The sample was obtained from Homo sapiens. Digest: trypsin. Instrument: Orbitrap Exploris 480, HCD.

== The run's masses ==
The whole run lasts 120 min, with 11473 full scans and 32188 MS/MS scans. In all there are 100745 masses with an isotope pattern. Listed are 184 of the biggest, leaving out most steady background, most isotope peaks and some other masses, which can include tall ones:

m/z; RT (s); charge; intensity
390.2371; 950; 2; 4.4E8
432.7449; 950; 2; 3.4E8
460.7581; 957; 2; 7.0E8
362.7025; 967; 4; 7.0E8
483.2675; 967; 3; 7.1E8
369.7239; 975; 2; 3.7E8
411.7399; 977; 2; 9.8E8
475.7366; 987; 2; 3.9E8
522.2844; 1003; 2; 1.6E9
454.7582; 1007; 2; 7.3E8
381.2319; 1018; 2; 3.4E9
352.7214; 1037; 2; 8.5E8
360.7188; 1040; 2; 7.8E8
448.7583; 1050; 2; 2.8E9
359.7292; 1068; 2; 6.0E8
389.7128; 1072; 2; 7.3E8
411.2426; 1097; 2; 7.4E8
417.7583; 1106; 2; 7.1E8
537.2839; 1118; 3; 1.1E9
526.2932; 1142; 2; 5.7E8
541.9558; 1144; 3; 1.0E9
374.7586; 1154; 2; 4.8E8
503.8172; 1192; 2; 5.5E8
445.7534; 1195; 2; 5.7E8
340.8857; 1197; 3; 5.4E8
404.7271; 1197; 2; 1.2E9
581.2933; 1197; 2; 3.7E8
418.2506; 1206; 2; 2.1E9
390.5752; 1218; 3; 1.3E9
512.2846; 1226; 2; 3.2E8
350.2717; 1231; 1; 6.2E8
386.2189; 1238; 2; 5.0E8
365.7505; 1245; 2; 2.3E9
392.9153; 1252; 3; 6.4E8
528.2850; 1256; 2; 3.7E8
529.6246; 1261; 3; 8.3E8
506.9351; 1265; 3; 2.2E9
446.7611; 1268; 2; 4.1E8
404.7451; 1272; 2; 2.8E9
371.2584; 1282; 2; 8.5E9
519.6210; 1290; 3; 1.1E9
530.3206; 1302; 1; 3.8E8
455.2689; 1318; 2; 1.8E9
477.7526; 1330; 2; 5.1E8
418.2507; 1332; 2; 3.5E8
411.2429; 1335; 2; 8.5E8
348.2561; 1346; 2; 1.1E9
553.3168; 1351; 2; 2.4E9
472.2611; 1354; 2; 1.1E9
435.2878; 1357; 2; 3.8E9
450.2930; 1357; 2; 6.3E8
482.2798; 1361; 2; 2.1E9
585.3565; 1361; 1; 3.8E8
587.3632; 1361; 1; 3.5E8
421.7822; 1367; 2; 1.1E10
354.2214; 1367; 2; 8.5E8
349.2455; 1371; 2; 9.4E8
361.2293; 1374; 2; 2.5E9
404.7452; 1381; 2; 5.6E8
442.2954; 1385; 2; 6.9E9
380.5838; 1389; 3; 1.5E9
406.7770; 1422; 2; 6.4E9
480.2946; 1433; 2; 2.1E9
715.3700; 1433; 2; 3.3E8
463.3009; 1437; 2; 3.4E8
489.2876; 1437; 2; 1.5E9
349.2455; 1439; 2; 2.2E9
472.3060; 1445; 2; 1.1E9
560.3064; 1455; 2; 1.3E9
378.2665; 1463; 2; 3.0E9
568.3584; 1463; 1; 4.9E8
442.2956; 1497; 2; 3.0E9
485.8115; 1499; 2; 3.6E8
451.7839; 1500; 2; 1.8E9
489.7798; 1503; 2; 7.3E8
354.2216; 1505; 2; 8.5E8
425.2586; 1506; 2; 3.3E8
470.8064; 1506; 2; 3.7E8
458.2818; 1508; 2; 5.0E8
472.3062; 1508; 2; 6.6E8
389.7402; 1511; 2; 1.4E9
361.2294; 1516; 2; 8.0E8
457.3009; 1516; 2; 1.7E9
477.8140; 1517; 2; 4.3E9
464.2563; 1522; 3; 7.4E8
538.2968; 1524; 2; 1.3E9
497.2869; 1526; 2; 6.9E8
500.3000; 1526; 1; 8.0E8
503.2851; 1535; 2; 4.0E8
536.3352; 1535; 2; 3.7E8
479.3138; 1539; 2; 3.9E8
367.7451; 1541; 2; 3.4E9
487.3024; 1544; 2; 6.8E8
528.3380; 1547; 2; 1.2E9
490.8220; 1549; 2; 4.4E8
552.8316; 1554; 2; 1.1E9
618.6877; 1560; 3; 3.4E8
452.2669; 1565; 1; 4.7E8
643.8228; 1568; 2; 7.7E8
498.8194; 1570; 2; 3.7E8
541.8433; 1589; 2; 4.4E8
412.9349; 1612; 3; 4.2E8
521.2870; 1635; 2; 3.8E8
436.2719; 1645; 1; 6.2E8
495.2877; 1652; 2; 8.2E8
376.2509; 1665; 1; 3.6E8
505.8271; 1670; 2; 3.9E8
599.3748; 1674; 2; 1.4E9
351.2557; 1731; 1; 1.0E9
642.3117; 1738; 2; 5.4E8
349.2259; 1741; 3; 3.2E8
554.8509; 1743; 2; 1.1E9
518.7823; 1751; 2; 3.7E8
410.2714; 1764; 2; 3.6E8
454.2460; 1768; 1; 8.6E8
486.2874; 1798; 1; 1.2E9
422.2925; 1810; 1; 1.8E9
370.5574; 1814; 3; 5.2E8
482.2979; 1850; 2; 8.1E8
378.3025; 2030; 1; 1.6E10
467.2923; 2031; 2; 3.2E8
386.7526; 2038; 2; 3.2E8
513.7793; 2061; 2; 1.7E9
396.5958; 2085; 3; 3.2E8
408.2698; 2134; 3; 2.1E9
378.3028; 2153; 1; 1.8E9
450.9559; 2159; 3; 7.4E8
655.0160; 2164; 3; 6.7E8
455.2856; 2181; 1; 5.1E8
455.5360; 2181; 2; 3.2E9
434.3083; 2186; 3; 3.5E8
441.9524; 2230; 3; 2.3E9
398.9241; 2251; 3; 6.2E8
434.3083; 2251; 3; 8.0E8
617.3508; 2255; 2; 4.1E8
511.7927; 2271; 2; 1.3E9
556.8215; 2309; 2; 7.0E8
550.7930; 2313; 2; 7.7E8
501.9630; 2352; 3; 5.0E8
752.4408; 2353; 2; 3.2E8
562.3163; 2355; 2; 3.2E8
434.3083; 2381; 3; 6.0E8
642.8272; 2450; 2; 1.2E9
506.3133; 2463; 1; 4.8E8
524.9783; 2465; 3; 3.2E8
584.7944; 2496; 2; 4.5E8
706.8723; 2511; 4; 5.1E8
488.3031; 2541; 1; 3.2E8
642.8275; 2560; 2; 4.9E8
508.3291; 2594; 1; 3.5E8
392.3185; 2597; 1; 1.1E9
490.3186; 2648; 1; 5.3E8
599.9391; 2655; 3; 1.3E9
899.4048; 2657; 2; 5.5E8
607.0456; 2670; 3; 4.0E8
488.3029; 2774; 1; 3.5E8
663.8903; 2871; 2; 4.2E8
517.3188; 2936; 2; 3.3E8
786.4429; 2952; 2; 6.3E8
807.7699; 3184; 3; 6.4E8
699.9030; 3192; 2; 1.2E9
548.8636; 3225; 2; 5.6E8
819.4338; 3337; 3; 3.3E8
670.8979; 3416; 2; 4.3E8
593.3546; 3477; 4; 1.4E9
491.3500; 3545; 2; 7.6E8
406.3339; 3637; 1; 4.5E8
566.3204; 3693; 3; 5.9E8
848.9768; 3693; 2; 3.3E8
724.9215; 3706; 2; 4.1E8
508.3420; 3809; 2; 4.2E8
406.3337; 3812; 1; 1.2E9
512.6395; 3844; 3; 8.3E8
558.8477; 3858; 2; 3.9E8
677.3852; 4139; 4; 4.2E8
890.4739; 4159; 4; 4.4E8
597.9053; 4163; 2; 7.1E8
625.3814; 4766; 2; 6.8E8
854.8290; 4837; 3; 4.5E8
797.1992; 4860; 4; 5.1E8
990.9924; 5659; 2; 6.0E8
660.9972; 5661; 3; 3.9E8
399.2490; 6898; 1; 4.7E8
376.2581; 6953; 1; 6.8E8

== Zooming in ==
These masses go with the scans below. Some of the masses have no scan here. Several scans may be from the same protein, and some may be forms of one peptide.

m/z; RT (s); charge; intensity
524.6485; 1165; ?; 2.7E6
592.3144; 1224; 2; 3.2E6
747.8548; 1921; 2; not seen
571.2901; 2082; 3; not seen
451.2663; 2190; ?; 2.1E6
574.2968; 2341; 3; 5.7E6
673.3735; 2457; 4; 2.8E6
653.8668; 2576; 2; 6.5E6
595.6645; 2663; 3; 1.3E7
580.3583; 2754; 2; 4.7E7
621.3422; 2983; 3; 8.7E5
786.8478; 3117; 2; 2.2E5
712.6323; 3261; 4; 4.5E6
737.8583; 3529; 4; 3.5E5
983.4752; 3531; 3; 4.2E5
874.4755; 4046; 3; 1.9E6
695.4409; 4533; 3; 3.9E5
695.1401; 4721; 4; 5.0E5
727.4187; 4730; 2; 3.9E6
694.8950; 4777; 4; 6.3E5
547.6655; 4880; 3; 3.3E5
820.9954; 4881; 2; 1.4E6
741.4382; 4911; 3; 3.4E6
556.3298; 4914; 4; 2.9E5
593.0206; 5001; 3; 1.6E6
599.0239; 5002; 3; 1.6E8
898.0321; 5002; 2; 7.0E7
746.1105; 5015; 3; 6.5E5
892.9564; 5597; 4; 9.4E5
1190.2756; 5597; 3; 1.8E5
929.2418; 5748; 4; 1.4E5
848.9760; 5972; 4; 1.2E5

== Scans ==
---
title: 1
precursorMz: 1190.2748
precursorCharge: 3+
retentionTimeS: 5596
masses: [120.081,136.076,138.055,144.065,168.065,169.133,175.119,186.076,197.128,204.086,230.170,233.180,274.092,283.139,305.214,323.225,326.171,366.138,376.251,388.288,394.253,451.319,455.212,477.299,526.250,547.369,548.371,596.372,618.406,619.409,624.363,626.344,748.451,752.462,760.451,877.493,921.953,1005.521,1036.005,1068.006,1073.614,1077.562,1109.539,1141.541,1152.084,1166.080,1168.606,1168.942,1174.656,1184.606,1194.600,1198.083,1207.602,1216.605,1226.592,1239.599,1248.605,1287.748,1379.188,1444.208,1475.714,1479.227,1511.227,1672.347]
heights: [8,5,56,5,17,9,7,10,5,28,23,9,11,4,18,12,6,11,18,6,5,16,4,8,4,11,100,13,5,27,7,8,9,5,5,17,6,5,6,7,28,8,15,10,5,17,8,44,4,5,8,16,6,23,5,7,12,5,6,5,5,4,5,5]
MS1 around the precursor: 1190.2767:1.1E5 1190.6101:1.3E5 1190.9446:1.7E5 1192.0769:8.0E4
Matches:
  [TMTpro]-ATFM[Oxidation]VGSYGPRPEEYEFLTPVEEAPK[TMTpro] [secure]
Fragment ions: [(451.319, "y1"), (548.371, "y2"), (619.409, "y3"), (748.451, "y4"), (877.493, "y5"), (1073.614, "y7"), (1174.656, "y8"), (1287.748, "y9"), (376.251, "b1"), (477.299, "b2"), (624.363, "b3"), (921.953, "b14^2"), (1068.006, "b16^2"), (1141.541, "b17^2"), (1198.083, "b18^2"), (1248.605, "b19^2"), (1475.714, "b23^2"), (1511.227, "b24^2"), (1216.605, "b9-H2O"), (1239.599, "b19-H2O^2"), (596.372, "a3"), (1168.942, "parent-CH4SO^3"), (1184.606, "parent-NH3^3"), (169.133, "int. PV-CO"), (197.128, "int. PV"), (326.171, "int. PVE"), (455.212, "int. PVEE"), (526.250, "int. PVEEA"), (120.081, "F immonium"), (136.076, "Y immonium"), (305.214, "tag ion")]

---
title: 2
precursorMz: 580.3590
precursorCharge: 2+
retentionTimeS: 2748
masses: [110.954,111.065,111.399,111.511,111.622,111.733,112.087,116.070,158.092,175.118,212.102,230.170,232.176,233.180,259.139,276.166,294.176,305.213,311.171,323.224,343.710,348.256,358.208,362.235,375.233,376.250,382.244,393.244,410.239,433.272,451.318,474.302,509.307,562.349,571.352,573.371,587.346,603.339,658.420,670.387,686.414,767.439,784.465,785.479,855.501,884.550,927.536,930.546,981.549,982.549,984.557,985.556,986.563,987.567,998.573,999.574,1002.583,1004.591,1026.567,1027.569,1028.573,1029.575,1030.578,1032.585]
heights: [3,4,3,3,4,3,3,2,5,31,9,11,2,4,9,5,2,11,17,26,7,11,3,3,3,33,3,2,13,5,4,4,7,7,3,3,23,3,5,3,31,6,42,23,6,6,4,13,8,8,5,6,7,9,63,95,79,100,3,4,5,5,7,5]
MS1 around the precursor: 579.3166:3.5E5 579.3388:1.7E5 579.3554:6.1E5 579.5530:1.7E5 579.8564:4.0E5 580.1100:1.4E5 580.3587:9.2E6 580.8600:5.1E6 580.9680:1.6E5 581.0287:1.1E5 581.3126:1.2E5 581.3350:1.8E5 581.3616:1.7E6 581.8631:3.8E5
Matches:
  [TMTpro]-APNVVVTR [secure]
Fragment ions: [(175.118, "y1"), (276.166, "y2"), (375.233, "y3"), (474.302, "y4"), (573.371, "y5"), (784.465, "y7"), (376.250, "b1"), (587.346, "b3"), (686.414, "b4"), (785.479, "b5"), (884.550, "b6"), (158.092, "y1-NH3"), (259.139, "y2-NH3"), (358.208, "y3-NH3"), (670.387, "y6-NH3"), (767.439, "y7-NH3"), (348.256, "a1"), (658.420, "a4"), (571.352, "parent-H2O^2"), (311.171, "int. PNV"), (410.239, "int. PNVV"), (509.307, "int. PNVVV"), (112.087, "R-NH3 immonium"), (305.213, "tag ion")]

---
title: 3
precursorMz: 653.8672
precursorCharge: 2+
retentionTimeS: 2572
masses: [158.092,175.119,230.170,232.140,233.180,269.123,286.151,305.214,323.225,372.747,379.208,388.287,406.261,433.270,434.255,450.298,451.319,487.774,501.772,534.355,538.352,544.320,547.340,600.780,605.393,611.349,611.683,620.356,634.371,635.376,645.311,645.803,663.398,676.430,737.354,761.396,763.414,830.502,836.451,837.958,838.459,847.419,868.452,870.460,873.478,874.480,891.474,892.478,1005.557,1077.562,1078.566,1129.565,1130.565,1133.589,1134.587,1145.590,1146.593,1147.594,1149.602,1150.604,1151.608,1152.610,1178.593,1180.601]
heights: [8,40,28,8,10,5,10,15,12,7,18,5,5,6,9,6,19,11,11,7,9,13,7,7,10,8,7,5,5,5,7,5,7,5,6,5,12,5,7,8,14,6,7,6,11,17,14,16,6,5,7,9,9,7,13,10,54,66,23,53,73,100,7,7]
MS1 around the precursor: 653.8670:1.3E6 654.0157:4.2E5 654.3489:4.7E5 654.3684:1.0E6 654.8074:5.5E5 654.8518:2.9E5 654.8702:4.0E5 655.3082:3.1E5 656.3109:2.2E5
Matches:
  [TMTpro]-ELSEQIQR [probable]
Fragment ions: [(175.119, "y1"), (544.320, "y4"), (873.478, "y7"), (434.255, "b1"), (547.340, "b2"), (634.371, "b3"), (763.414, "b4"), (891.474, "b5"), (158.092, "y1-NH3"), (286.151, "y2-NH3"), (406.261, "a1"), (305.214, "tag ion"), (892.478, "b5 13C")]

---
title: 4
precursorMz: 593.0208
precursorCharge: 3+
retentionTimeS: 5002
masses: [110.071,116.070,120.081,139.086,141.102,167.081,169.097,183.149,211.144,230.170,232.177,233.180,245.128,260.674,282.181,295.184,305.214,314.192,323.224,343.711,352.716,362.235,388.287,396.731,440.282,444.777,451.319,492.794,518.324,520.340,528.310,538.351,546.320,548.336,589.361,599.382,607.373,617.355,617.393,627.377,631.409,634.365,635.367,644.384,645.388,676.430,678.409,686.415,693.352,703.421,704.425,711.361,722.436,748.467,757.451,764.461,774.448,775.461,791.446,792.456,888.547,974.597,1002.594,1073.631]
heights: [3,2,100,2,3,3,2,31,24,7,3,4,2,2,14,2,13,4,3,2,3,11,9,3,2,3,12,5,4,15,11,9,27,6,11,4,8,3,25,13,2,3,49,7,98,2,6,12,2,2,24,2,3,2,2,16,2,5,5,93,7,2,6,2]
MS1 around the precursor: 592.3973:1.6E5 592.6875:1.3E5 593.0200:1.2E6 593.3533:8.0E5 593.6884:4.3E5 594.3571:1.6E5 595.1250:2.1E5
Matches:
  [TMTpro]-GPSVFPLAPSS[Dehydrated]K[TMTpro] [uncertain]
  [TMTpro]-GPSVFPLAPS[Dehydrated]SK[TMTpro] [outside chance]
These differ only in where the modification sits.
Fragment ions (best match): [(451.319, "y1"), (520.340, "y2"), (260.674, "y2^2"), (607.373, "y3"), (704.425, "y4"), (352.716, "y4^2"), (775.461, "y5"), (888.547, "y6"), (444.777, "y6^2"), (362.235, "b1"), (546.320, "b3"), (645.388, "b4"), (792.456, "b5"), (1002.594, "b7"), (1073.631, "b8"), (589.361, "y3-H2O"), (295.184, "y3-H2O^2"), (686.415, "y4-H2O"), (343.711, "y4-H2O^2"), (757.451, "y5-H2O"), (528.310, "b3-H2O"), (627.377, "b4-H2O"), (774.448, "b5-H2O"), (518.324, "a3"), (617.393, "a4"), (764.461, "a5"), (974.597, "a7"), (141.102, "int. AP-CO"), (169.097, "int. AP"), (183.149, "int. PL-CO"), (211.144, "int. PL"), (245.128, "int. FP"), (282.181, "int. PLA"), (120.081, "F immonium"), (305.214, "tag ion")]

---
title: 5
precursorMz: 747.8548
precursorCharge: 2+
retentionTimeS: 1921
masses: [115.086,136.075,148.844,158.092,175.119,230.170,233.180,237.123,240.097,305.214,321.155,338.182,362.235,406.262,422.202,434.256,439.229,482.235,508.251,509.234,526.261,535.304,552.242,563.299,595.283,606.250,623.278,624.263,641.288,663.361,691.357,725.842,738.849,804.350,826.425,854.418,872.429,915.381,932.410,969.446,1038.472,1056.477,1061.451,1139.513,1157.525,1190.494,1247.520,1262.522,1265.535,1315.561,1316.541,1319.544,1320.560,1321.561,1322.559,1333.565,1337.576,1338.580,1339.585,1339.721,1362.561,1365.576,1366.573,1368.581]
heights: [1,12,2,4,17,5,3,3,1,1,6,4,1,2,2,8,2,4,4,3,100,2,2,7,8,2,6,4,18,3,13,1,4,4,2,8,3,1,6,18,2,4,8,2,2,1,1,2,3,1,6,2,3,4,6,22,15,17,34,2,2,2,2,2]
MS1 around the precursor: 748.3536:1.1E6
Matches:
  [TMTpro]-EEQYN[Deamidated]STYR [secure]
Fragment ions: [(175.119, "y1"), (338.182, "y2"), (439.229, "y3"), (526.261, "y4"), (641.288, "y5"), (804.350, "y6"), (932.410, "y7"), (1061.451, "y8"), (434.256, "b1"), (563.299, "b2"), (691.357, "b3"), (854.418, "b4"), (969.446, "b5"), (1056.477, "b6"), (1157.525, "b7"), (158.092, "y1-NH3"), (321.155, "y2-NH3"), (422.202, "y3-NH3"), (508.251, "y4-H2O"), (509.234, "y4-NH3"), (623.278, "y5-H2O"), (624.263, "y5-NH3"), (915.381, "y7-NH3"), (1038.472, "b6-H2O"), (1139.513, "b7-H2O"), (406.262, "a1"), (535.304, "a2"), (663.361, "a3"), (826.425, "a4"), (738.849, "parent-H2O^2"), (136.075, "Y immonium"), (305.214, "tag ion")]

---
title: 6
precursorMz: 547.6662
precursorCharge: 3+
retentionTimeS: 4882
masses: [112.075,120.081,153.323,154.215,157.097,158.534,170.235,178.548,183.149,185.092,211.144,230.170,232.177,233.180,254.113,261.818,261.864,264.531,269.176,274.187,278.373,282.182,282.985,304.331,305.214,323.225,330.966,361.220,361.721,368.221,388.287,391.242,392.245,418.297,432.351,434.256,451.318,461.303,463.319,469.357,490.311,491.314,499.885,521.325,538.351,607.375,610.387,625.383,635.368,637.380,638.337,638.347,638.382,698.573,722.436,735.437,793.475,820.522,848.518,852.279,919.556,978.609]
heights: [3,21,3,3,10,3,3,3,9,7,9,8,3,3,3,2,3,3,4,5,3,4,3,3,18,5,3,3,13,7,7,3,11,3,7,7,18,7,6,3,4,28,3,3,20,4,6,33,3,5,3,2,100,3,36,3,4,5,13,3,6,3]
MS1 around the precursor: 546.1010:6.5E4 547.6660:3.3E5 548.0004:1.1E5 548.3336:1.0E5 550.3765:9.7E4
Matches:
  [TMTpro]-SVFPLAPSSK[TMTpro] [secure]
Fragment ions: [(451.318, "y1"), (538.351, "y2"), (625.383, "y3"), (722.436, "y4"), (361.721, "y4^2"), (793.475, "y5"), (392.245, "b1"), (491.314, "b2"), (638.382, "b3"), (735.437, "b4"), (848.518, "b5"), (919.556, "b6"), (521.325, "y2-NH3"), (607.375, "y3-H2O"), (463.319, "a2"), (610.387, "a3"), (820.522, "a5"), (157.097, "int. PS-CO"), (183.149, "int. PL-CO"), (185.092, "int. PS"), (211.144, "int. PL"), (282.182, "int. PLA"), (120.081, "F immonium"), (305.214, "tag ion")]

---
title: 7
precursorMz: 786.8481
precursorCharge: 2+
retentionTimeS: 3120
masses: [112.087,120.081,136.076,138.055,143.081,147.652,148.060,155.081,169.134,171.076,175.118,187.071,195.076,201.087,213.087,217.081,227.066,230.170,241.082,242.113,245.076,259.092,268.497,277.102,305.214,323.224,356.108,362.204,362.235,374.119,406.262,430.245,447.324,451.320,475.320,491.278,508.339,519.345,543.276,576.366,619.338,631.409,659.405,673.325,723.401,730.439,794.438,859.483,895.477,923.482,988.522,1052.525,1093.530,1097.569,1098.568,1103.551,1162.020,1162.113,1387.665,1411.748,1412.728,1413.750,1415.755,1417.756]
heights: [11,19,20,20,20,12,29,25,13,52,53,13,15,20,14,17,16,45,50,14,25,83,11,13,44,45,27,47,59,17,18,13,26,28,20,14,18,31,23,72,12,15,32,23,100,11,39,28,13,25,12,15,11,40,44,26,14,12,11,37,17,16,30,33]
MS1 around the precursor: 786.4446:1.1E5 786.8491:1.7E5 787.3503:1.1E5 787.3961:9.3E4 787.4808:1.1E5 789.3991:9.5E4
Matches:
  [TMTpro]-TLGM[Oxidation]AEEDEEE [secure]
Fragment ions: [(148.060, "y1"), (277.102, "y2"), (406.262, "b1"), (519.345, "b2"), (576.366, "b3"), (723.401, "b4"), (794.438, "b5"), (923.482, "b6"), (1052.525, "b7"), (259.092, "y2-H2O"), (659.405, "b4-CH4SO"), (730.439, "b5-CH4SO"), (859.483, "b6-CH4SO"), (988.522, "b7-CH4SO"), (1103.551, "b8-CH4SO"), (356.108, "int. EED-H2O"), (374.119, "int. EED"), (305.214, "tag ion")]

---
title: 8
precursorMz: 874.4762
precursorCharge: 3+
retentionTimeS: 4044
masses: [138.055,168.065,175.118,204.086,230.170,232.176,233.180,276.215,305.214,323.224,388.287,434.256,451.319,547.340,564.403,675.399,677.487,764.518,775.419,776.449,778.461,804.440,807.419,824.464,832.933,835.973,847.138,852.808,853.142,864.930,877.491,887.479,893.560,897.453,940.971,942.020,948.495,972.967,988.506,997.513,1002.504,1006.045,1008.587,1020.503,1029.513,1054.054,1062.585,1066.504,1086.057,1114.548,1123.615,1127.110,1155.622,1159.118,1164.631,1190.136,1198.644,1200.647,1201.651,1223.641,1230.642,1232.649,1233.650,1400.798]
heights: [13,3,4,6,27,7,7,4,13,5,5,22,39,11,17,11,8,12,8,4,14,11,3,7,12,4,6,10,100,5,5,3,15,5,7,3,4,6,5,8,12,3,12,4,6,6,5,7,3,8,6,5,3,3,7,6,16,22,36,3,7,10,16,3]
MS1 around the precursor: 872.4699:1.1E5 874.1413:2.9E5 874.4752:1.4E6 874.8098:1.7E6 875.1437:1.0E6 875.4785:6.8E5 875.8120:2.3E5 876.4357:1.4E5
Matches:
  [TMTpro]-ELQEM[Oxidation]DK[TMTpro]DDESLIK[TMTpro] [secure]
Fragment ions: [(451.319, "y1"), (564.403, "y2"), (677.487, "y3"), (764.518, "y4"), (893.560, "y5"), (1008.587, "y6"), (1123.615, "y7"), (778.461, "y8^2"), (835.973, "y9^2"), (434.256, "b1"), (547.340, "b2"), (675.399, "b3"), (804.440, "b4"), (1066.504, "b6"), (807.419, "b8^2"), (864.930, "b9^2"), (972.967, "b11^2"), (1029.513, "b12^2"), (1086.057, "b13^2"), (887.479, "b5-CH4SO"), (1002.504, "b6-CH4SO"), (1020.503, "b12-H2O^2"), (776.449, "a4"), (853.142, "parent-CH4SO^3"), (305.214, "tag ion")]

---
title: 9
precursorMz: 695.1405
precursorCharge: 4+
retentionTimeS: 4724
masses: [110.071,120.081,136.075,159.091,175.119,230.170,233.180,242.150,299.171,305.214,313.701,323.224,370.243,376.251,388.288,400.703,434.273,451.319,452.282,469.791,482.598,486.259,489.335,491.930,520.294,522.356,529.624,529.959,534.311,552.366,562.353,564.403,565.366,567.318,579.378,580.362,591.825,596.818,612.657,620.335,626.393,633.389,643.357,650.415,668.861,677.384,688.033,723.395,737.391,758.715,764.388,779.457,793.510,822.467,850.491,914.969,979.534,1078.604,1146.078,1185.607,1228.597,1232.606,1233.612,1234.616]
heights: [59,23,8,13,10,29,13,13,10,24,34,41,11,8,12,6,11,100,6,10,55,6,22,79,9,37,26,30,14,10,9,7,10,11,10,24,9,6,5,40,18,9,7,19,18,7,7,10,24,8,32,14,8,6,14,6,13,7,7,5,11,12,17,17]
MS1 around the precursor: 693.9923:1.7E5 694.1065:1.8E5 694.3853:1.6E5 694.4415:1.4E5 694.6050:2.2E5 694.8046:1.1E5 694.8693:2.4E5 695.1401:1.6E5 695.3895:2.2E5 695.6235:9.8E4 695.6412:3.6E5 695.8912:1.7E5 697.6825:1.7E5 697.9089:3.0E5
Matches:
  [TMTpro]-AIHIQAEN[Deamidated]GPHLLVEAEQAK[TMTpro] [secure]
Fragment ions: [(451.319, "y1"), (522.356, "y2"), (650.415, "y3"), (779.457, "y4"), (850.491, "y5"), (979.534, "y6"), (1078.604, "y7"), (376.251, "b1"), (489.335, "b2"), (626.393, "b3"), (313.701, "b3^2"), (370.243, "b4^2"), (434.273, "b5^2"), (469.791, "b6^2"), (534.311, "b7^2"), (591.825, "b8^2"), (620.335, "b9^2"), (668.861, "b10^2"), (737.391, "b11^2"), (491.930, "b11^3"), (529.624, "b12^3"), (567.318, "b13^3"), (643.357, "b15^3"), (633.389, "y3-NH3"), (242.150, "int. IQ"), (110.071, "H immonium"), (305.214, "tag ion"), (529.959, "b12^3 13C")]

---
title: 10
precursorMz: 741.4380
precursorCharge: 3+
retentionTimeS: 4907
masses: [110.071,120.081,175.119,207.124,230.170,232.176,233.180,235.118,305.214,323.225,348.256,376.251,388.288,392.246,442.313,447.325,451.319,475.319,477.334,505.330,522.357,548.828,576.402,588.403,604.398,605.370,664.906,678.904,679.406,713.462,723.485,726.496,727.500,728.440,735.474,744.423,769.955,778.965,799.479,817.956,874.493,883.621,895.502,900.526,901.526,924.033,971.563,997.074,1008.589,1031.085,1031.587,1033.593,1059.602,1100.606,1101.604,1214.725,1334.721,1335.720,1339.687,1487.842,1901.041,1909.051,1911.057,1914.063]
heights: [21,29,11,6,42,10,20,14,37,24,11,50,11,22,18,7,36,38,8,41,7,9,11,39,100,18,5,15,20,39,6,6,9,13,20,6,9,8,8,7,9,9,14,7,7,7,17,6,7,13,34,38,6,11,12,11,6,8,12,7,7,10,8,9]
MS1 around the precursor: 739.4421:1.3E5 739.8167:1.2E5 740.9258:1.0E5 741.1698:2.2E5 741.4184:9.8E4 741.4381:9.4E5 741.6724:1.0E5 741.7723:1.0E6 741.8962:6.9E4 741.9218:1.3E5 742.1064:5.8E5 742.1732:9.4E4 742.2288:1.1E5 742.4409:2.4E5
Matches:
  [TMTpro]-AVLFC[Carbamidomethyl]LSEDK[TMTpro]K[TMTpro] [secure]
Fragment ions: [(451.319, "y1"), (883.621, "y2"), (442.313, "y2^2"), (1214.725, "y5"), (1487.842, "y7"), (744.423, "y7^2"), (817.956, "y8^2"), (874.493, "y9^2"), (924.033, "y10^2"), (376.251, "b1"), (475.319, "b2"), (588.403, "b3"), (735.474, "b4"), (895.502, "b5"), (1008.589, "b6"), (1339.687, "b9"), (348.256, "a1"), (447.325, "a2"), (120.081, "F immonium"), (305.214, "tag ion")]

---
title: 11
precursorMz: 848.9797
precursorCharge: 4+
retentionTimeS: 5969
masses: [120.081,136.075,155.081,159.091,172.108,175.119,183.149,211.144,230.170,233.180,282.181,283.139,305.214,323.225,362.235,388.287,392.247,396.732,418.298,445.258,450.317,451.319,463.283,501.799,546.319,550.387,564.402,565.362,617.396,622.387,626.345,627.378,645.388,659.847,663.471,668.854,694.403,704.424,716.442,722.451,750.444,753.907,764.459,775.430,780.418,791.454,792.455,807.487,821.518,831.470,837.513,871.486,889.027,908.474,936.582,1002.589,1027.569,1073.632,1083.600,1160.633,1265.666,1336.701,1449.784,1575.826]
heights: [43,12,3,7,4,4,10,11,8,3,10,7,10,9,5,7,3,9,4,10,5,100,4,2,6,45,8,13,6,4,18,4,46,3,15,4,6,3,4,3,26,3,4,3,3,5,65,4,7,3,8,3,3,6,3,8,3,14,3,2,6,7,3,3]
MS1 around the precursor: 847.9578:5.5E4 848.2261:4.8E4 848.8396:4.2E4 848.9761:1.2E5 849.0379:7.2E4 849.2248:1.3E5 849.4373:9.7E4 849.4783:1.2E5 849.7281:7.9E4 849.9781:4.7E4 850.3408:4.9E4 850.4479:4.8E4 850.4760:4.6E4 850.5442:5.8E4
Matches:
  [TMTpro]-GPSVFPLAPSSK[TMTpro]STSGGTAALGC[Trioxidation]LVK[TMTpro] [outside chance]
Fragment ions: [(451.319, "y1"), (550.387, "y2"), (663.471, "y3"), (871.486, "y5"), (1160.633, "y18^2"), (362.235, "b1"), (546.319, "b3"), (645.388, "b4"), (792.455, "b5"), (1002.589, "b7"), (1073.632, "b8"), (889.027, "b12^2"), (1083.600, "b17^2"), (627.378, "b4-H2O"), (617.396, "a4"), (764.459, "a5"), (183.149, "int. PL-CO"), (211.144, "int. PL"), (282.181, "int. PLA"), (694.403, "int. SSK[TMTpro]S"), (704.424, "int. PSSK[TMTpro]"), (791.454, "int. PSSK[TMTpro]S"), (120.081, "F immonium"), (305.214, "tag ion")]

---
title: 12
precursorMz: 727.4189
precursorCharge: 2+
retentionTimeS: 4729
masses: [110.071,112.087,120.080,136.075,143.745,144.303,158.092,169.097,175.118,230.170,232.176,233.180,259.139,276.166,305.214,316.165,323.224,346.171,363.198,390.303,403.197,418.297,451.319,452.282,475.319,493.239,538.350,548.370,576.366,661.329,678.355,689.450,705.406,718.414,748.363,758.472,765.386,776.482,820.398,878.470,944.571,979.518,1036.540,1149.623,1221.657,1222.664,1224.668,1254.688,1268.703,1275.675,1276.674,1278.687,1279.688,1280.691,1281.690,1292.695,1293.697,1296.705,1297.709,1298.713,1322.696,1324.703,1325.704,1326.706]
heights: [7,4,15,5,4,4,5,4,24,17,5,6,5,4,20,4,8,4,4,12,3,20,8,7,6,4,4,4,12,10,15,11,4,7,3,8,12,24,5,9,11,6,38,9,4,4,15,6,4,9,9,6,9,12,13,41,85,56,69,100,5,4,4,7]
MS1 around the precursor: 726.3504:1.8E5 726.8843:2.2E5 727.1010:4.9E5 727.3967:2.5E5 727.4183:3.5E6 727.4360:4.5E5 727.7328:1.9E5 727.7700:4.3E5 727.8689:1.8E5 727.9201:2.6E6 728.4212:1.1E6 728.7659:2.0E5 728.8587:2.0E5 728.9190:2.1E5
Matches:
  [TMTpro]-LGTLSPAFSTR [secure]
Fragment ions: [(175.118, "y1"), (276.166, "y2"), (363.198, "y3"), (678.355, "y6"), (765.386, "y7"), (878.470, "y8"), (979.518, "y9"), (1036.540, "y10"), (418.297, "b1"), (475.319, "b2"), (576.366, "b3"), (689.450, "b4"), (776.482, "b5"), (944.571, "b7"), (158.092, "y1-NH3"), (259.139, "y2-NH3"), (346.171, "y3-NH3"), (493.239, "y4-NH3"), (661.329, "y6-NH3"), (748.363, "y7-NH3"), (758.472, "b5-H2O"), (390.303, "a1"), (548.370, "a3"), (718.414, "parent-H2O^2"), (316.165, "int. PAF"), (403.197, "int. SPAF"), (112.087, "R-NH3 immonium"), (120.080, "F immonium"), (305.214, "tag ion")]

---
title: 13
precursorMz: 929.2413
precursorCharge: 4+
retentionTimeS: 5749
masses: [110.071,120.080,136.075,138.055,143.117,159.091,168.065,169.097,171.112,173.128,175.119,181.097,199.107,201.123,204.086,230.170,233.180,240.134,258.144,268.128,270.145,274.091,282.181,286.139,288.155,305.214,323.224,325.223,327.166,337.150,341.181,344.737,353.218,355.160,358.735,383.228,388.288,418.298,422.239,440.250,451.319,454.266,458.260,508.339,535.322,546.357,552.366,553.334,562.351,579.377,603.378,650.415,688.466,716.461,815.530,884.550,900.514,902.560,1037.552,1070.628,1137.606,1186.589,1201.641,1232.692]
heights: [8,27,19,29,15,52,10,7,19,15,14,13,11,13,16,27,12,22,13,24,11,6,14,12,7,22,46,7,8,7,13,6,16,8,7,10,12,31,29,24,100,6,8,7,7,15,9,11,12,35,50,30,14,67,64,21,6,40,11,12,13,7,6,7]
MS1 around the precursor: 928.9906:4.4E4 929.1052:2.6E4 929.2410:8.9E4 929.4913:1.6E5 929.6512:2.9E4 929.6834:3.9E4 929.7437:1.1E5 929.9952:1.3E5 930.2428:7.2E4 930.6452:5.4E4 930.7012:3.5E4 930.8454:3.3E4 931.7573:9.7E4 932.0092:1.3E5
Matches: no confident match

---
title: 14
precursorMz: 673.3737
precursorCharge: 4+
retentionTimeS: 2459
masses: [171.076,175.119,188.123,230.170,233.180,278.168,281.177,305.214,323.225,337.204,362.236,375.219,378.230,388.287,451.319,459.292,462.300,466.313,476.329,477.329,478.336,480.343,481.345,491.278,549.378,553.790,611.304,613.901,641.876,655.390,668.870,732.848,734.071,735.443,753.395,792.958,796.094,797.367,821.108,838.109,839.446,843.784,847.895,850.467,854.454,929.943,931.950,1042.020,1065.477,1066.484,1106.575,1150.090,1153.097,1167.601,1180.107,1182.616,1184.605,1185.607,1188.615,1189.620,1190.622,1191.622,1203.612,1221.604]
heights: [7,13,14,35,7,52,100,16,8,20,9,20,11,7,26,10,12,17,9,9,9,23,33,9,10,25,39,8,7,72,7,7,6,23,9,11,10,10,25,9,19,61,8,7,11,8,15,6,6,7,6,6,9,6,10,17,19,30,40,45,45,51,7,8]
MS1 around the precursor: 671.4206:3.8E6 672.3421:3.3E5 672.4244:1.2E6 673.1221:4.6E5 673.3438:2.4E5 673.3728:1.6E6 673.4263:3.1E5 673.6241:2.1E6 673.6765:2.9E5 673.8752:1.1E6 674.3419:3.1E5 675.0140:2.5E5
Matches:
  [TMTpro]-GETSGRVDDNEETIK[TMTpro]K[TMTpro] [secure]
Fragment ions: [(451.319, "y1"), (549.378, "y4^2"), (613.901, "y5^2"), (735.443, "y7^2"), (792.958, "y8^2"), (850.467, "y9^2"), (734.071, "y14^3"), (362.236, "b1"), (491.278, "b2"), (1106.575, "b8"), (553.790, "b8^2"), (1221.604, "b9"), (611.304, "b9^2"), (732.848, "b11^2"), (797.367, "b12^2"), (847.895, "b13^2"), (668.870, "parent-H2O^4"), (305.214, "tag ion")]

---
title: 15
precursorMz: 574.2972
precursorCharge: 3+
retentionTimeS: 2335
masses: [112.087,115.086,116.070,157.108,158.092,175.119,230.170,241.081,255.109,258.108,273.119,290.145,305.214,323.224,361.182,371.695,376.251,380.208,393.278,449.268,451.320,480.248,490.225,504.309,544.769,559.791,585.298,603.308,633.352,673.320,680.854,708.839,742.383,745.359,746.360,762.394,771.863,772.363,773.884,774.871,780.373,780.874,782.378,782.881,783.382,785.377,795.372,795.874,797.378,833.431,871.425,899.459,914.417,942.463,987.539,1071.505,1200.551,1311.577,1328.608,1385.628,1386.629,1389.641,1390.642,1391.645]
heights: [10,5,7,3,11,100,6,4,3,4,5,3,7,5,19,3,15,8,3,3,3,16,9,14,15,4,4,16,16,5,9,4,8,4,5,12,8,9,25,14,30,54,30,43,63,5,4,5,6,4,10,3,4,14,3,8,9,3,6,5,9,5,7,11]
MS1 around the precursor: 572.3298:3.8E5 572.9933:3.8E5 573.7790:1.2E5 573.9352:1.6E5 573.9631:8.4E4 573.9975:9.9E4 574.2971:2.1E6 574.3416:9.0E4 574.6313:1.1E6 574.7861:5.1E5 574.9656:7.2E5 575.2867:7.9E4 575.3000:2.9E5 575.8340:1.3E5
Matches:
  [TMTpro]-AQEEAERLEADR [secure]
Fragment ions: [(175.119, "y1"), (290.145, "y2"), (361.182, "y3"), (490.225, "y4"), (603.308, "y5"), (380.208, "y6^2"), (480.248, "y8^2"), (544.769, "y9^2"), (673.320, "y11^2"), (376.251, "b1"), (504.309, "b2"), (633.352, "b3"), (762.394, "b4"), (833.431, "b5"), (559.791, "b7^2"), (680.854, "b9^2"), (773.884, "b11^2"), (157.108, "y1-H2O"), (158.092, "y1-NH3"), (273.119, "y2-NH3"), (585.298, "y5-H2O"), (742.383, "y6-NH3"), (371.695, "y6-NH3^2"), (871.425, "y7-NH3"), (942.463, "y8-NH3"), (1071.505, "y9-NH3"), (1200.551, "y10-NH3"), (1328.608, "y11-NH3"), (258.108, "int. QE"), (112.087, "R-NH3 immonium"), (305.214, "tag ion")]

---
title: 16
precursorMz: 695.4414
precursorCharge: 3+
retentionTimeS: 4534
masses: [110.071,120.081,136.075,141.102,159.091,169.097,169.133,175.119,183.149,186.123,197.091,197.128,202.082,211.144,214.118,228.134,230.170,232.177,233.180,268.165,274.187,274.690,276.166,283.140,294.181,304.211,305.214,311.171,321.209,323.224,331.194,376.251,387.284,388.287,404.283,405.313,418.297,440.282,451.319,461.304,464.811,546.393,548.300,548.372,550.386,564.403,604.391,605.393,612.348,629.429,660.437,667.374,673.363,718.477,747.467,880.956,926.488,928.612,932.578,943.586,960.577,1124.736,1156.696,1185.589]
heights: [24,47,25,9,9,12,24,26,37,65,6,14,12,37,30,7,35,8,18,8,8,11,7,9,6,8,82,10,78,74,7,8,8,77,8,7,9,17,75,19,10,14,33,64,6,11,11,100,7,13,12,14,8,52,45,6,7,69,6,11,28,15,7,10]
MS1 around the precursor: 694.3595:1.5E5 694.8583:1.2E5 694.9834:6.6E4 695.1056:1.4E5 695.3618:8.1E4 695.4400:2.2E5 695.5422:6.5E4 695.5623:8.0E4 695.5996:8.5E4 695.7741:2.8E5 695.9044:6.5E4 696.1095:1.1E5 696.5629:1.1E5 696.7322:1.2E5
Matches:
  NVSNLK[TMTpro]PVPLIGPK[TMTpro] [secure]
Fragment ions: [(451.319, "y1"), (548.372, "y2"), (274.690, "y2^2"), (605.393, "y3"), (718.477, "y4"), (928.612, "y6"), (464.811, "y6^2"), (1124.736, "y8"), (214.118, "b2"), (960.577, "b6"), (1156.696, "b8"), (197.091, "b2-NH3"), (283.140, "b3-H2O"), (186.123, "a2"), (932.578, "a6"), (268.165, "int. IGP"), (294.181, "int. PVP"), (629.429, "int. K[TMTpro]PV"), (660.437, "int. NLK[TMTpro]"), (747.467, "int. SNLK[TMTpro]"), (305.214, "tag ion")]

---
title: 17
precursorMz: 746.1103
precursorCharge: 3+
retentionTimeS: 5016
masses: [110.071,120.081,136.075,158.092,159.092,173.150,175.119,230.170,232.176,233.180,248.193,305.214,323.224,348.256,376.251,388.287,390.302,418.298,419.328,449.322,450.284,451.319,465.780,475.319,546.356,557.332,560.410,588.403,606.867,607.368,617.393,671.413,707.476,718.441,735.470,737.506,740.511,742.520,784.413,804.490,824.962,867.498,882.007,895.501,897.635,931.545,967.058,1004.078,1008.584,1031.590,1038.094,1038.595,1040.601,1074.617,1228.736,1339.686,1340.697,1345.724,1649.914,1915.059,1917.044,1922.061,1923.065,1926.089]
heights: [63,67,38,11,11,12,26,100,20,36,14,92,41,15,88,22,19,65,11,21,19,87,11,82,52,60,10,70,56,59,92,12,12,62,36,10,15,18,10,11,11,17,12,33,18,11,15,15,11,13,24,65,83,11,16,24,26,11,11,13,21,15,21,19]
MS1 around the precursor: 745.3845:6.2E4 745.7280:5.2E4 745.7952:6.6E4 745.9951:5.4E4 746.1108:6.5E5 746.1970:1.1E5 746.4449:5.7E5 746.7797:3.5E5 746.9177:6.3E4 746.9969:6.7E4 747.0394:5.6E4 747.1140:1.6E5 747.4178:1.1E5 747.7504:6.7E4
Matches: no confident match

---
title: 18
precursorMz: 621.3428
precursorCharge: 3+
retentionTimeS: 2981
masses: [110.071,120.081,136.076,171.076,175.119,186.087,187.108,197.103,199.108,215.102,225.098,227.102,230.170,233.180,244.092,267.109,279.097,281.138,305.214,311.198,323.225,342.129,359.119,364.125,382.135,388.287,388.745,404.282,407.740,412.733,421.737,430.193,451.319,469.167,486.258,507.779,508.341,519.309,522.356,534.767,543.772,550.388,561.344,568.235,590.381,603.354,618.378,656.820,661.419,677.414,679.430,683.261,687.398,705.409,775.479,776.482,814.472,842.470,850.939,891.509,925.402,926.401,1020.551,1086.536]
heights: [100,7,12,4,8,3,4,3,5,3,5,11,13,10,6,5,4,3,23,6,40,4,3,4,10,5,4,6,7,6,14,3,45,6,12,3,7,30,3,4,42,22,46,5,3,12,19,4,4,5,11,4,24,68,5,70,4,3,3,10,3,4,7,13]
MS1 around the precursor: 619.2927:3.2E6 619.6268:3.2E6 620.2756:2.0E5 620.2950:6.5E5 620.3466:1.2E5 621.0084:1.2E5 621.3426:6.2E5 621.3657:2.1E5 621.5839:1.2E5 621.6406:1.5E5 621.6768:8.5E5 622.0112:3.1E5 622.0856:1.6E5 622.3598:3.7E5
Matches:
  [TMTpro]-VDVSHEDPEVK[TMTpro] [secure]
Fragment ions: [(451.319, "y1"), (550.388, "y2"), (679.430, "y3"), (776.482, "y4"), (388.745, "y4^2"), (891.509, "y5"), (1020.551, "y6"), (404.282, "b1"), (519.309, "b2"), (618.378, "b3"), (705.409, "b4"), (842.470, "b5"), (421.737, "b5^2"), (486.258, "b6^2"), (1086.536, "b7"), (543.772, "b7^2"), (656.820, "b9^2"), (661.419, "y3-H2O"), (687.398, "b4-H2O"), (412.733, "b5-H2O^2"), (534.767, "b7-H2O^2"), (590.381, "a3"), (677.414, "a4"), (814.472, "a5"), (187.108, "int. VS"), (197.103, "int. SH-CO"), (199.108, "int. PE-CO"), (215.102, "int. DV"), (225.098, "int. SH"), (227.102, "int. PE"), (267.109, "int. HE"), (342.129, "int. EDP"), (364.125, "int. HED-H2O"), (382.135, "int. HED"), (469.167, "int. SHED"), (110.071, "H immonium"), (305.214, "tag ion")]

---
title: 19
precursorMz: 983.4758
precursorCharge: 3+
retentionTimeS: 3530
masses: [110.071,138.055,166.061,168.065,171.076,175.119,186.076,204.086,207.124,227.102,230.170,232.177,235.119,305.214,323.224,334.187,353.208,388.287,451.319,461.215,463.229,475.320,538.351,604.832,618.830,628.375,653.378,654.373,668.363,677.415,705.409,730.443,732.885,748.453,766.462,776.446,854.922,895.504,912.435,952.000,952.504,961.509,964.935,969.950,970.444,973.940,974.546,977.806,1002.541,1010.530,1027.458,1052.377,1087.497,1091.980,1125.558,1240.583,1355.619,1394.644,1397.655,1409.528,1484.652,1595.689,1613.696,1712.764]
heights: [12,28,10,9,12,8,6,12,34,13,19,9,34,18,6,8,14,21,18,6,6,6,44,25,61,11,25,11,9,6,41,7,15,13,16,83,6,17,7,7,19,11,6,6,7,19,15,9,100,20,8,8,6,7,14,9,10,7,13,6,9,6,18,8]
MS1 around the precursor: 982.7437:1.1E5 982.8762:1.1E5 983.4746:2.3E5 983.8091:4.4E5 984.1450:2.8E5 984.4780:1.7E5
Matches:
  [Acetyl]-TEK[TMTpro]APEPHVEEDDDDELDSK[TMTpro] [secure]
Fragment ions: [(451.319, "y1"), (538.351, "y2"), (653.378, "y3"), (766.462, "y4"), (895.504, "y5"), (1010.530, "y6"), (1125.558, "y7"), (1240.583, "y8"), (1355.619, "y9"), (1484.652, "y10"), (1613.696, "y11"), (1712.764, "y12"), (973.940, "y14^2"), (705.409, "b3"), (353.208, "b3^2"), (776.446, "b4"), (1002.541, "b6"), (618.830, "b8^2"), (668.363, "b9^2"), (732.885, "b10^2"), (854.922, "b12^2"), (912.435, "b13^2"), (969.950, "b14^2"), (1027.458, "b15^2"), (1091.980, "b16^2"), (748.453, "y4-H2O"), (1595.689, "y11-H2O"), (964.935, "y14-H2O^2"), (677.415, "a3"), (974.546, "a6"), (977.806, "parent-NH3^3"), (207.124, "int. PH-CO"), (227.102, "int. PE"), (235.119, "int. PH"), (334.187, "int. PHV"), (461.215, "int. PEPH"), (463.229, "int. EPHV"), (730.443, "int. EK[TMTpro]AP"), (110.071, "H immonium"), (305.214, "tag ion"), (970.444, "b14^2 13C")]

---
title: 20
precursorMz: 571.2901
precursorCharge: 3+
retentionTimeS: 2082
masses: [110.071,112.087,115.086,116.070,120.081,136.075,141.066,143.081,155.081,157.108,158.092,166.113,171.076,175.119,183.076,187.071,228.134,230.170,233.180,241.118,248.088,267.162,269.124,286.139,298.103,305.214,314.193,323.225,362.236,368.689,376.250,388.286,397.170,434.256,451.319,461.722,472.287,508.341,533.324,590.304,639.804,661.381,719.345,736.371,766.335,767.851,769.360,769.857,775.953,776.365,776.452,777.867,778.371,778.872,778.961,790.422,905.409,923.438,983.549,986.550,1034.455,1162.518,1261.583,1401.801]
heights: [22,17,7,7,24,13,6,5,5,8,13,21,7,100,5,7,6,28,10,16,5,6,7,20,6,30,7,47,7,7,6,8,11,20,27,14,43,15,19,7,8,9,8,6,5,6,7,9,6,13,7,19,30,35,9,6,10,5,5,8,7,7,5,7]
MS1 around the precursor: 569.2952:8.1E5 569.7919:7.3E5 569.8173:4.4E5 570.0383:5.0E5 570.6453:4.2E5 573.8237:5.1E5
Matches:
  [TMTpro]-EVQQ[Deamidated]GEEFERR [secure]
Fragment ions: [(175.119, "y1"), (166.113, "y2^2"), (736.371, "y5"), (368.689, "y5^2"), (461.722, "y7^2"), (639.804, "y10^2"), (434.256, "b1"), (533.324, "b2"), (661.381, "b3"), (790.422, "b4"), (157.108, "y1-H2O"), (158.092, "y1-NH3"), (314.193, "y2-NH3"), (590.304, "y4-NH3"), (719.345, "y5-NH3"), (905.409, "y7-NH3"), (1034.455, "y8-NH3"), (1162.518, "y9-NH3"), (1261.583, "y10-NH3"), (112.087, "R-NH3 immonium"), (120.081, "F immonium"), (305.214, "tag ion")]

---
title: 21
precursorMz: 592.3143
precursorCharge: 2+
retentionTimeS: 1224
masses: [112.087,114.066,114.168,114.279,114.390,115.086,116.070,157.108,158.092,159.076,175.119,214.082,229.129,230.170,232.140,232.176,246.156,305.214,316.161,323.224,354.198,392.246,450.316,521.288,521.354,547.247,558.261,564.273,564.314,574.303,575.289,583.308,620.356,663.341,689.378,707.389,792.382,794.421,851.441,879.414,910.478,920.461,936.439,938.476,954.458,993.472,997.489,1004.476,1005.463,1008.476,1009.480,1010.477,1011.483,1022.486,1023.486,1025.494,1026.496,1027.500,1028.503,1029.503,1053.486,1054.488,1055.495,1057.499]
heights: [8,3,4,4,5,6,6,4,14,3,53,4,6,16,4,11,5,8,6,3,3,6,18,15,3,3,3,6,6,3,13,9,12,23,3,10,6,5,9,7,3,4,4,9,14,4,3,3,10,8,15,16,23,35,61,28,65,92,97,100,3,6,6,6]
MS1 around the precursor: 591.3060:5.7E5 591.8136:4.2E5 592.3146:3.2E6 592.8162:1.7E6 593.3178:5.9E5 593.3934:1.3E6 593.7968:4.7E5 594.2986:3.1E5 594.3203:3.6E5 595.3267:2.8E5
Matches:
  [TMTpro]-SEVSSGSAR [secure]
Fragment ions: [(175.119, "y1"), (246.156, "y2"), (564.273, "y6"), (663.341, "y7"), (792.382, "y8"), (392.246, "b1"), (521.288, "b2"), (620.356, "b3"), (707.389, "b4"), (794.421, "b5"), (851.441, "b6"), (938.476, "b7"), (157.108, "y1-H2O"), (158.092, "y1-NH3"), (229.129, "y2-NH3"), (316.161, "y3-NH3"), (547.247, "y6-NH3"), (689.378, "b4-H2O"), (920.461, "b7-H2O"), (910.478, "a7"), (583.308, "parent-H2O^2"), (112.087, "R-NH3 immonium"), (305.214, "tag ion")]

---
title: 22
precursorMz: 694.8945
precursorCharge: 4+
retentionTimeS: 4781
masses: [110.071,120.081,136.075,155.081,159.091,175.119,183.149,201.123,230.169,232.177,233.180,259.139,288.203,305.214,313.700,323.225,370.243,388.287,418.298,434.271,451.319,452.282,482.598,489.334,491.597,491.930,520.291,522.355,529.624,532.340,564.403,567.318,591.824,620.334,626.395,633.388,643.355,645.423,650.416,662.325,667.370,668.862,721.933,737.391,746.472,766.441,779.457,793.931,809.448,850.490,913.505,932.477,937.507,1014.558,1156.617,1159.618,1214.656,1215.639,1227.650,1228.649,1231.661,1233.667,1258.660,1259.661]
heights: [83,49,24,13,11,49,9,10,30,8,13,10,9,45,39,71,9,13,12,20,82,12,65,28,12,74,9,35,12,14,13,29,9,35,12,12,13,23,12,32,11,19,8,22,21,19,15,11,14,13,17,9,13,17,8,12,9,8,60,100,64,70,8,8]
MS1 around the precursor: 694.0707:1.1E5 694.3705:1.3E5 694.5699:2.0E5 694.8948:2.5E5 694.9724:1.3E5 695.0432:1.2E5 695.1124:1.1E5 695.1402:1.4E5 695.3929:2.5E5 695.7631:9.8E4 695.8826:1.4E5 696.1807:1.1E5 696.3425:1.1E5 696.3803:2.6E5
Against scan 9, this peptide measures about 0.98 Da lighter. Recurring here: that scan's b3^2, b4^2, b5^2, y1, y2, y3, y4 and y5. Moved by the same mass, divided by the ion's charge: that scan's b11^3 to 491.597.
Matches:
  [TMTpro]-AIHIQAENGPHLLVEAEQAK[TMTpro] [secure]
Fragment ions: [(451.319, "y1"), (522.355, "y2"), (650.416, "y3"), (779.457, "y4"), (850.490, "y5"), (489.334, "b2"), (626.395, "b3"), (313.700, "b3^2"), (370.243, "b4^2"), (434.271, "b5^2"), (491.597, "b11^3"), (633.388, "y3-NH3"), (110.071, "H immonium"), (305.214, "tag ion")]

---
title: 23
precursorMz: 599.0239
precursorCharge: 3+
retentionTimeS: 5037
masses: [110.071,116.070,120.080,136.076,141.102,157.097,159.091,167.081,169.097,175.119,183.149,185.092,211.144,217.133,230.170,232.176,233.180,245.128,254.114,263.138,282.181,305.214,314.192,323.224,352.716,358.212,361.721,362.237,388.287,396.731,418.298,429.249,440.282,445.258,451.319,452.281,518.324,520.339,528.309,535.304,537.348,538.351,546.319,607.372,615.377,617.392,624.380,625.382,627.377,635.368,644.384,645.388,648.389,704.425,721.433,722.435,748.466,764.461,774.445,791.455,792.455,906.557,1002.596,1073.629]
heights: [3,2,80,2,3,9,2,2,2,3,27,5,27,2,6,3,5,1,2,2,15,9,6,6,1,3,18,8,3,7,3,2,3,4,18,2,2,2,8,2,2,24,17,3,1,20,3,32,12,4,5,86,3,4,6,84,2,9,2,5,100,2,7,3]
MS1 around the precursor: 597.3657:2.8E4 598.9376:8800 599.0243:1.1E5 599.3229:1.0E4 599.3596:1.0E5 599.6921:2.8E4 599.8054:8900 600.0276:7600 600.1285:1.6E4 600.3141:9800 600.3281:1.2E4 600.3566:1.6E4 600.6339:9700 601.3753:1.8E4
Relative to scan 6, the neutral mass is about 154.07 Da heavier. The peaks in common include that scan's y1, y2, y3, y4 and y4^2. Moved by the same mass: that scan's b1 to 546.319 (b3 here), b2 to 645.388 (b4 here), b3 to 792.455 (b5 here), b5 to 1002.596 (b7 here), b6 to 1073.629 (b8 here).
Matches:
  [TMTpro]-GPSVFPLAPSSK[TMTpro] [secure]
Fragment ions: [(451.319, "y1"), (538.351, "y2"), (625.382, "y3"), (722.435, "y4"), (361.721, "y4^2"), (906.557, "y6"), (362.237, "b1"), (546.319, "b3"), (645.388, "b4"), (792.455, "b5"), (1002.596, "b7"), (1073.629, "b8"), (520.339, "y2-H2O"), (607.372, "y3-H2O"), (704.425, "y4-H2O"), (352.716, "y4-H2O^2"), (528.309, "b3-H2O"), (627.377, "b4-H2O"), (774.445, "b5-H2O"), (518.324, "a3"), (617.392, "a4"), (764.461, "a5"), (141.102, "int. AP-CO"), (157.097, "int. PS-CO"), (167.081, "int. PS-H2O"), (169.097, "int. AP"), (183.149, "int. PL-CO"), (185.092, "int. PS"), (211.144, "int. PL"), (217.133, "int. FP-CO"), (245.128, "int. FP"), (282.181, "int. PLA"), (358.212, "int. FPL"), (429.249, "int. FPLA"), (120.080, "F immonium"), (305.214, "tag ion")]

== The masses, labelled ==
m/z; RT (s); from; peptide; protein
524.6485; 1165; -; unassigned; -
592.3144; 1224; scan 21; [TMTpro]-SEVSSGSAR; AK1
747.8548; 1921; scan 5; [TMTpro]-EEQYN[Deamidated]STYR; Immunoglobulin gamma-1 heavy chain (P0DOX5) (or a close relative)
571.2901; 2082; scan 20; [TMTpro]-EVQQ[Deamidated]GEEFERR; AK1
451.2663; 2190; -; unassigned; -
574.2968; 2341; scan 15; [TMTpro]-AQEEAERLEADR; EZR
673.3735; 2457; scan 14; [TMTpro]-GETSGRVDDNEETIK[TMTpro]K[TMTpro]; AK1
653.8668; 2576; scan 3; [TMTpro]-ELSEQIQR; EZR
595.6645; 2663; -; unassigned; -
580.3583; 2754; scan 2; [TMTpro]-APNVVVTR; ARHGDIB
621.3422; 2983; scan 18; [TMTpro]-VDVSHEDPEVK[TMTpro]; Immunoglobulin gamma-1 heavy chain (P0DOX5) (or a close relative)
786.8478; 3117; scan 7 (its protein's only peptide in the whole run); [TMTpro]-TLGM[Oxidation]AEEDEEE; MTX1 (rests on one peptide)
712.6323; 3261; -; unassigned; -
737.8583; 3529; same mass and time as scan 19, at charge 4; [Acetyl]-TEK[TMTpro]APEPHVEEDDDDELDSK[TMTpro]; ARHGDIB
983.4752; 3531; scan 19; [Acetyl]-TEK[TMTpro]APEPHVEEDDDDELDSK[TMTpro]; ARHGDIB
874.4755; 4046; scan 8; [TMTpro]-ELQEM[Oxidation]DK[TMTpro]DDESLIK[TMTpro]; ARHGDIB
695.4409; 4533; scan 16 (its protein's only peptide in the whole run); NVSNLK[TMTpro]PVPLIGPK[TMTpro]; SCCPDH (rests on one peptide)
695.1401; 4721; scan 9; [TMTpro]-AIHIQAEN[Deamidated]GPHLLVEAEQAK[TMTpro]; HAPLN1
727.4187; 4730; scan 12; [TMTpro]-LGTLSPAFSTR; SND1
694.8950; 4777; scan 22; [TMTpro]-AIHIQAENGPHLLVEAEQAK[TMTpro]; HAPLN1
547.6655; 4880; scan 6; [TMTpro]-SVFPLAPSSK[TMTpro]; Immunoglobulin gamma-1 heavy chain (P0DOX5) (or a close relative)
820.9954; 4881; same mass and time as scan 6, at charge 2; [TMTpro]-SVFPLAPSSK[TMTpro]; Immunoglobulin gamma-1 heavy chain (P0DOX5) (or a close relative)
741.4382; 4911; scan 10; [TMTpro]-AVLFC[Carbamidomethyl]LSEDK[TMTpro]K[TMTpro]; CFL1
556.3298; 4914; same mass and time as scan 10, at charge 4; [TMTpro]-AVLFC[Carbamidomethyl]LSEDK[TMTpro]K[TMTpro]; CFL1
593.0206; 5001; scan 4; [TMTpro]-GPSVFPLAPSS[Dehydrated]K[TMTpro] (site uncertain); Immunoglobulin gamma-1 heavy chain (P0DOX5) (or a close relative)
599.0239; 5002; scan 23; [TMTpro]-GPSVFPLAPSSK[TMTpro]; Immunoglobulin gamma-1 heavy chain (P0DOX5) (or a close relative)
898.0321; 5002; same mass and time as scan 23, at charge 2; [TMTpro]-GPSVFPLAPSSK[TMTpro]; Immunoglobulin gamma-1 heavy chain (P0DOX5) (or a close relative)
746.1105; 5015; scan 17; unassigned; -
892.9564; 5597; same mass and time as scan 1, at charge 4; [TMTpro]-ATFM[Oxidation]VGSYGPRPEEYEFLTPVEEAPK[TMTpro]; ARHGDIB
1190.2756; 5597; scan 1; [TMTpro]-ATFM[Oxidation]VGSYGPRPEEYEFLTPVEEAPK[TMTpro]; ARHGDIB
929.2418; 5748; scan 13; unassigned; -
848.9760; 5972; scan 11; [TMTpro]-GPSVFPLAPSSK[TMTpro]STSGGTAALGC[Trioxidation]LVK[TMTpro] (only a guess); Immunoglobulin gamma-1 heavy chain (P0DOX5) (or a close relative), if the peptide is right

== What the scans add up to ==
- Scans 1, 2, 8 and 19: 4 peptides of Rho GDP-dissociation inhibitor 2 (ARHGDIB, P52566). These scans cover residues 2-21, 34-47, 64-71 and 139-164 of its 201 residues.
- Scans 3 and 15: 2 peptides of Ezrin (EZR, P15311). These scans cover residues 364-371 and 382-393 of its 586 residues.
- Scans 4, 5, 6, 18 and 23: 4 peptides of Immunoglobulin gamma-1 heavy chain (P0DOX5). These scans cover residues 124-135, 266-276 and 295-303 of its 449 residues. Each could also come from a close relative. Scan 11 may belong here too.
- Scans 14, 20 and 21: 3 peptides of Adenylate kinase isoenzyme 1 (AK1, P00568). These scans cover residues 45-53, 98-108 and 133-148 of its 194 residues.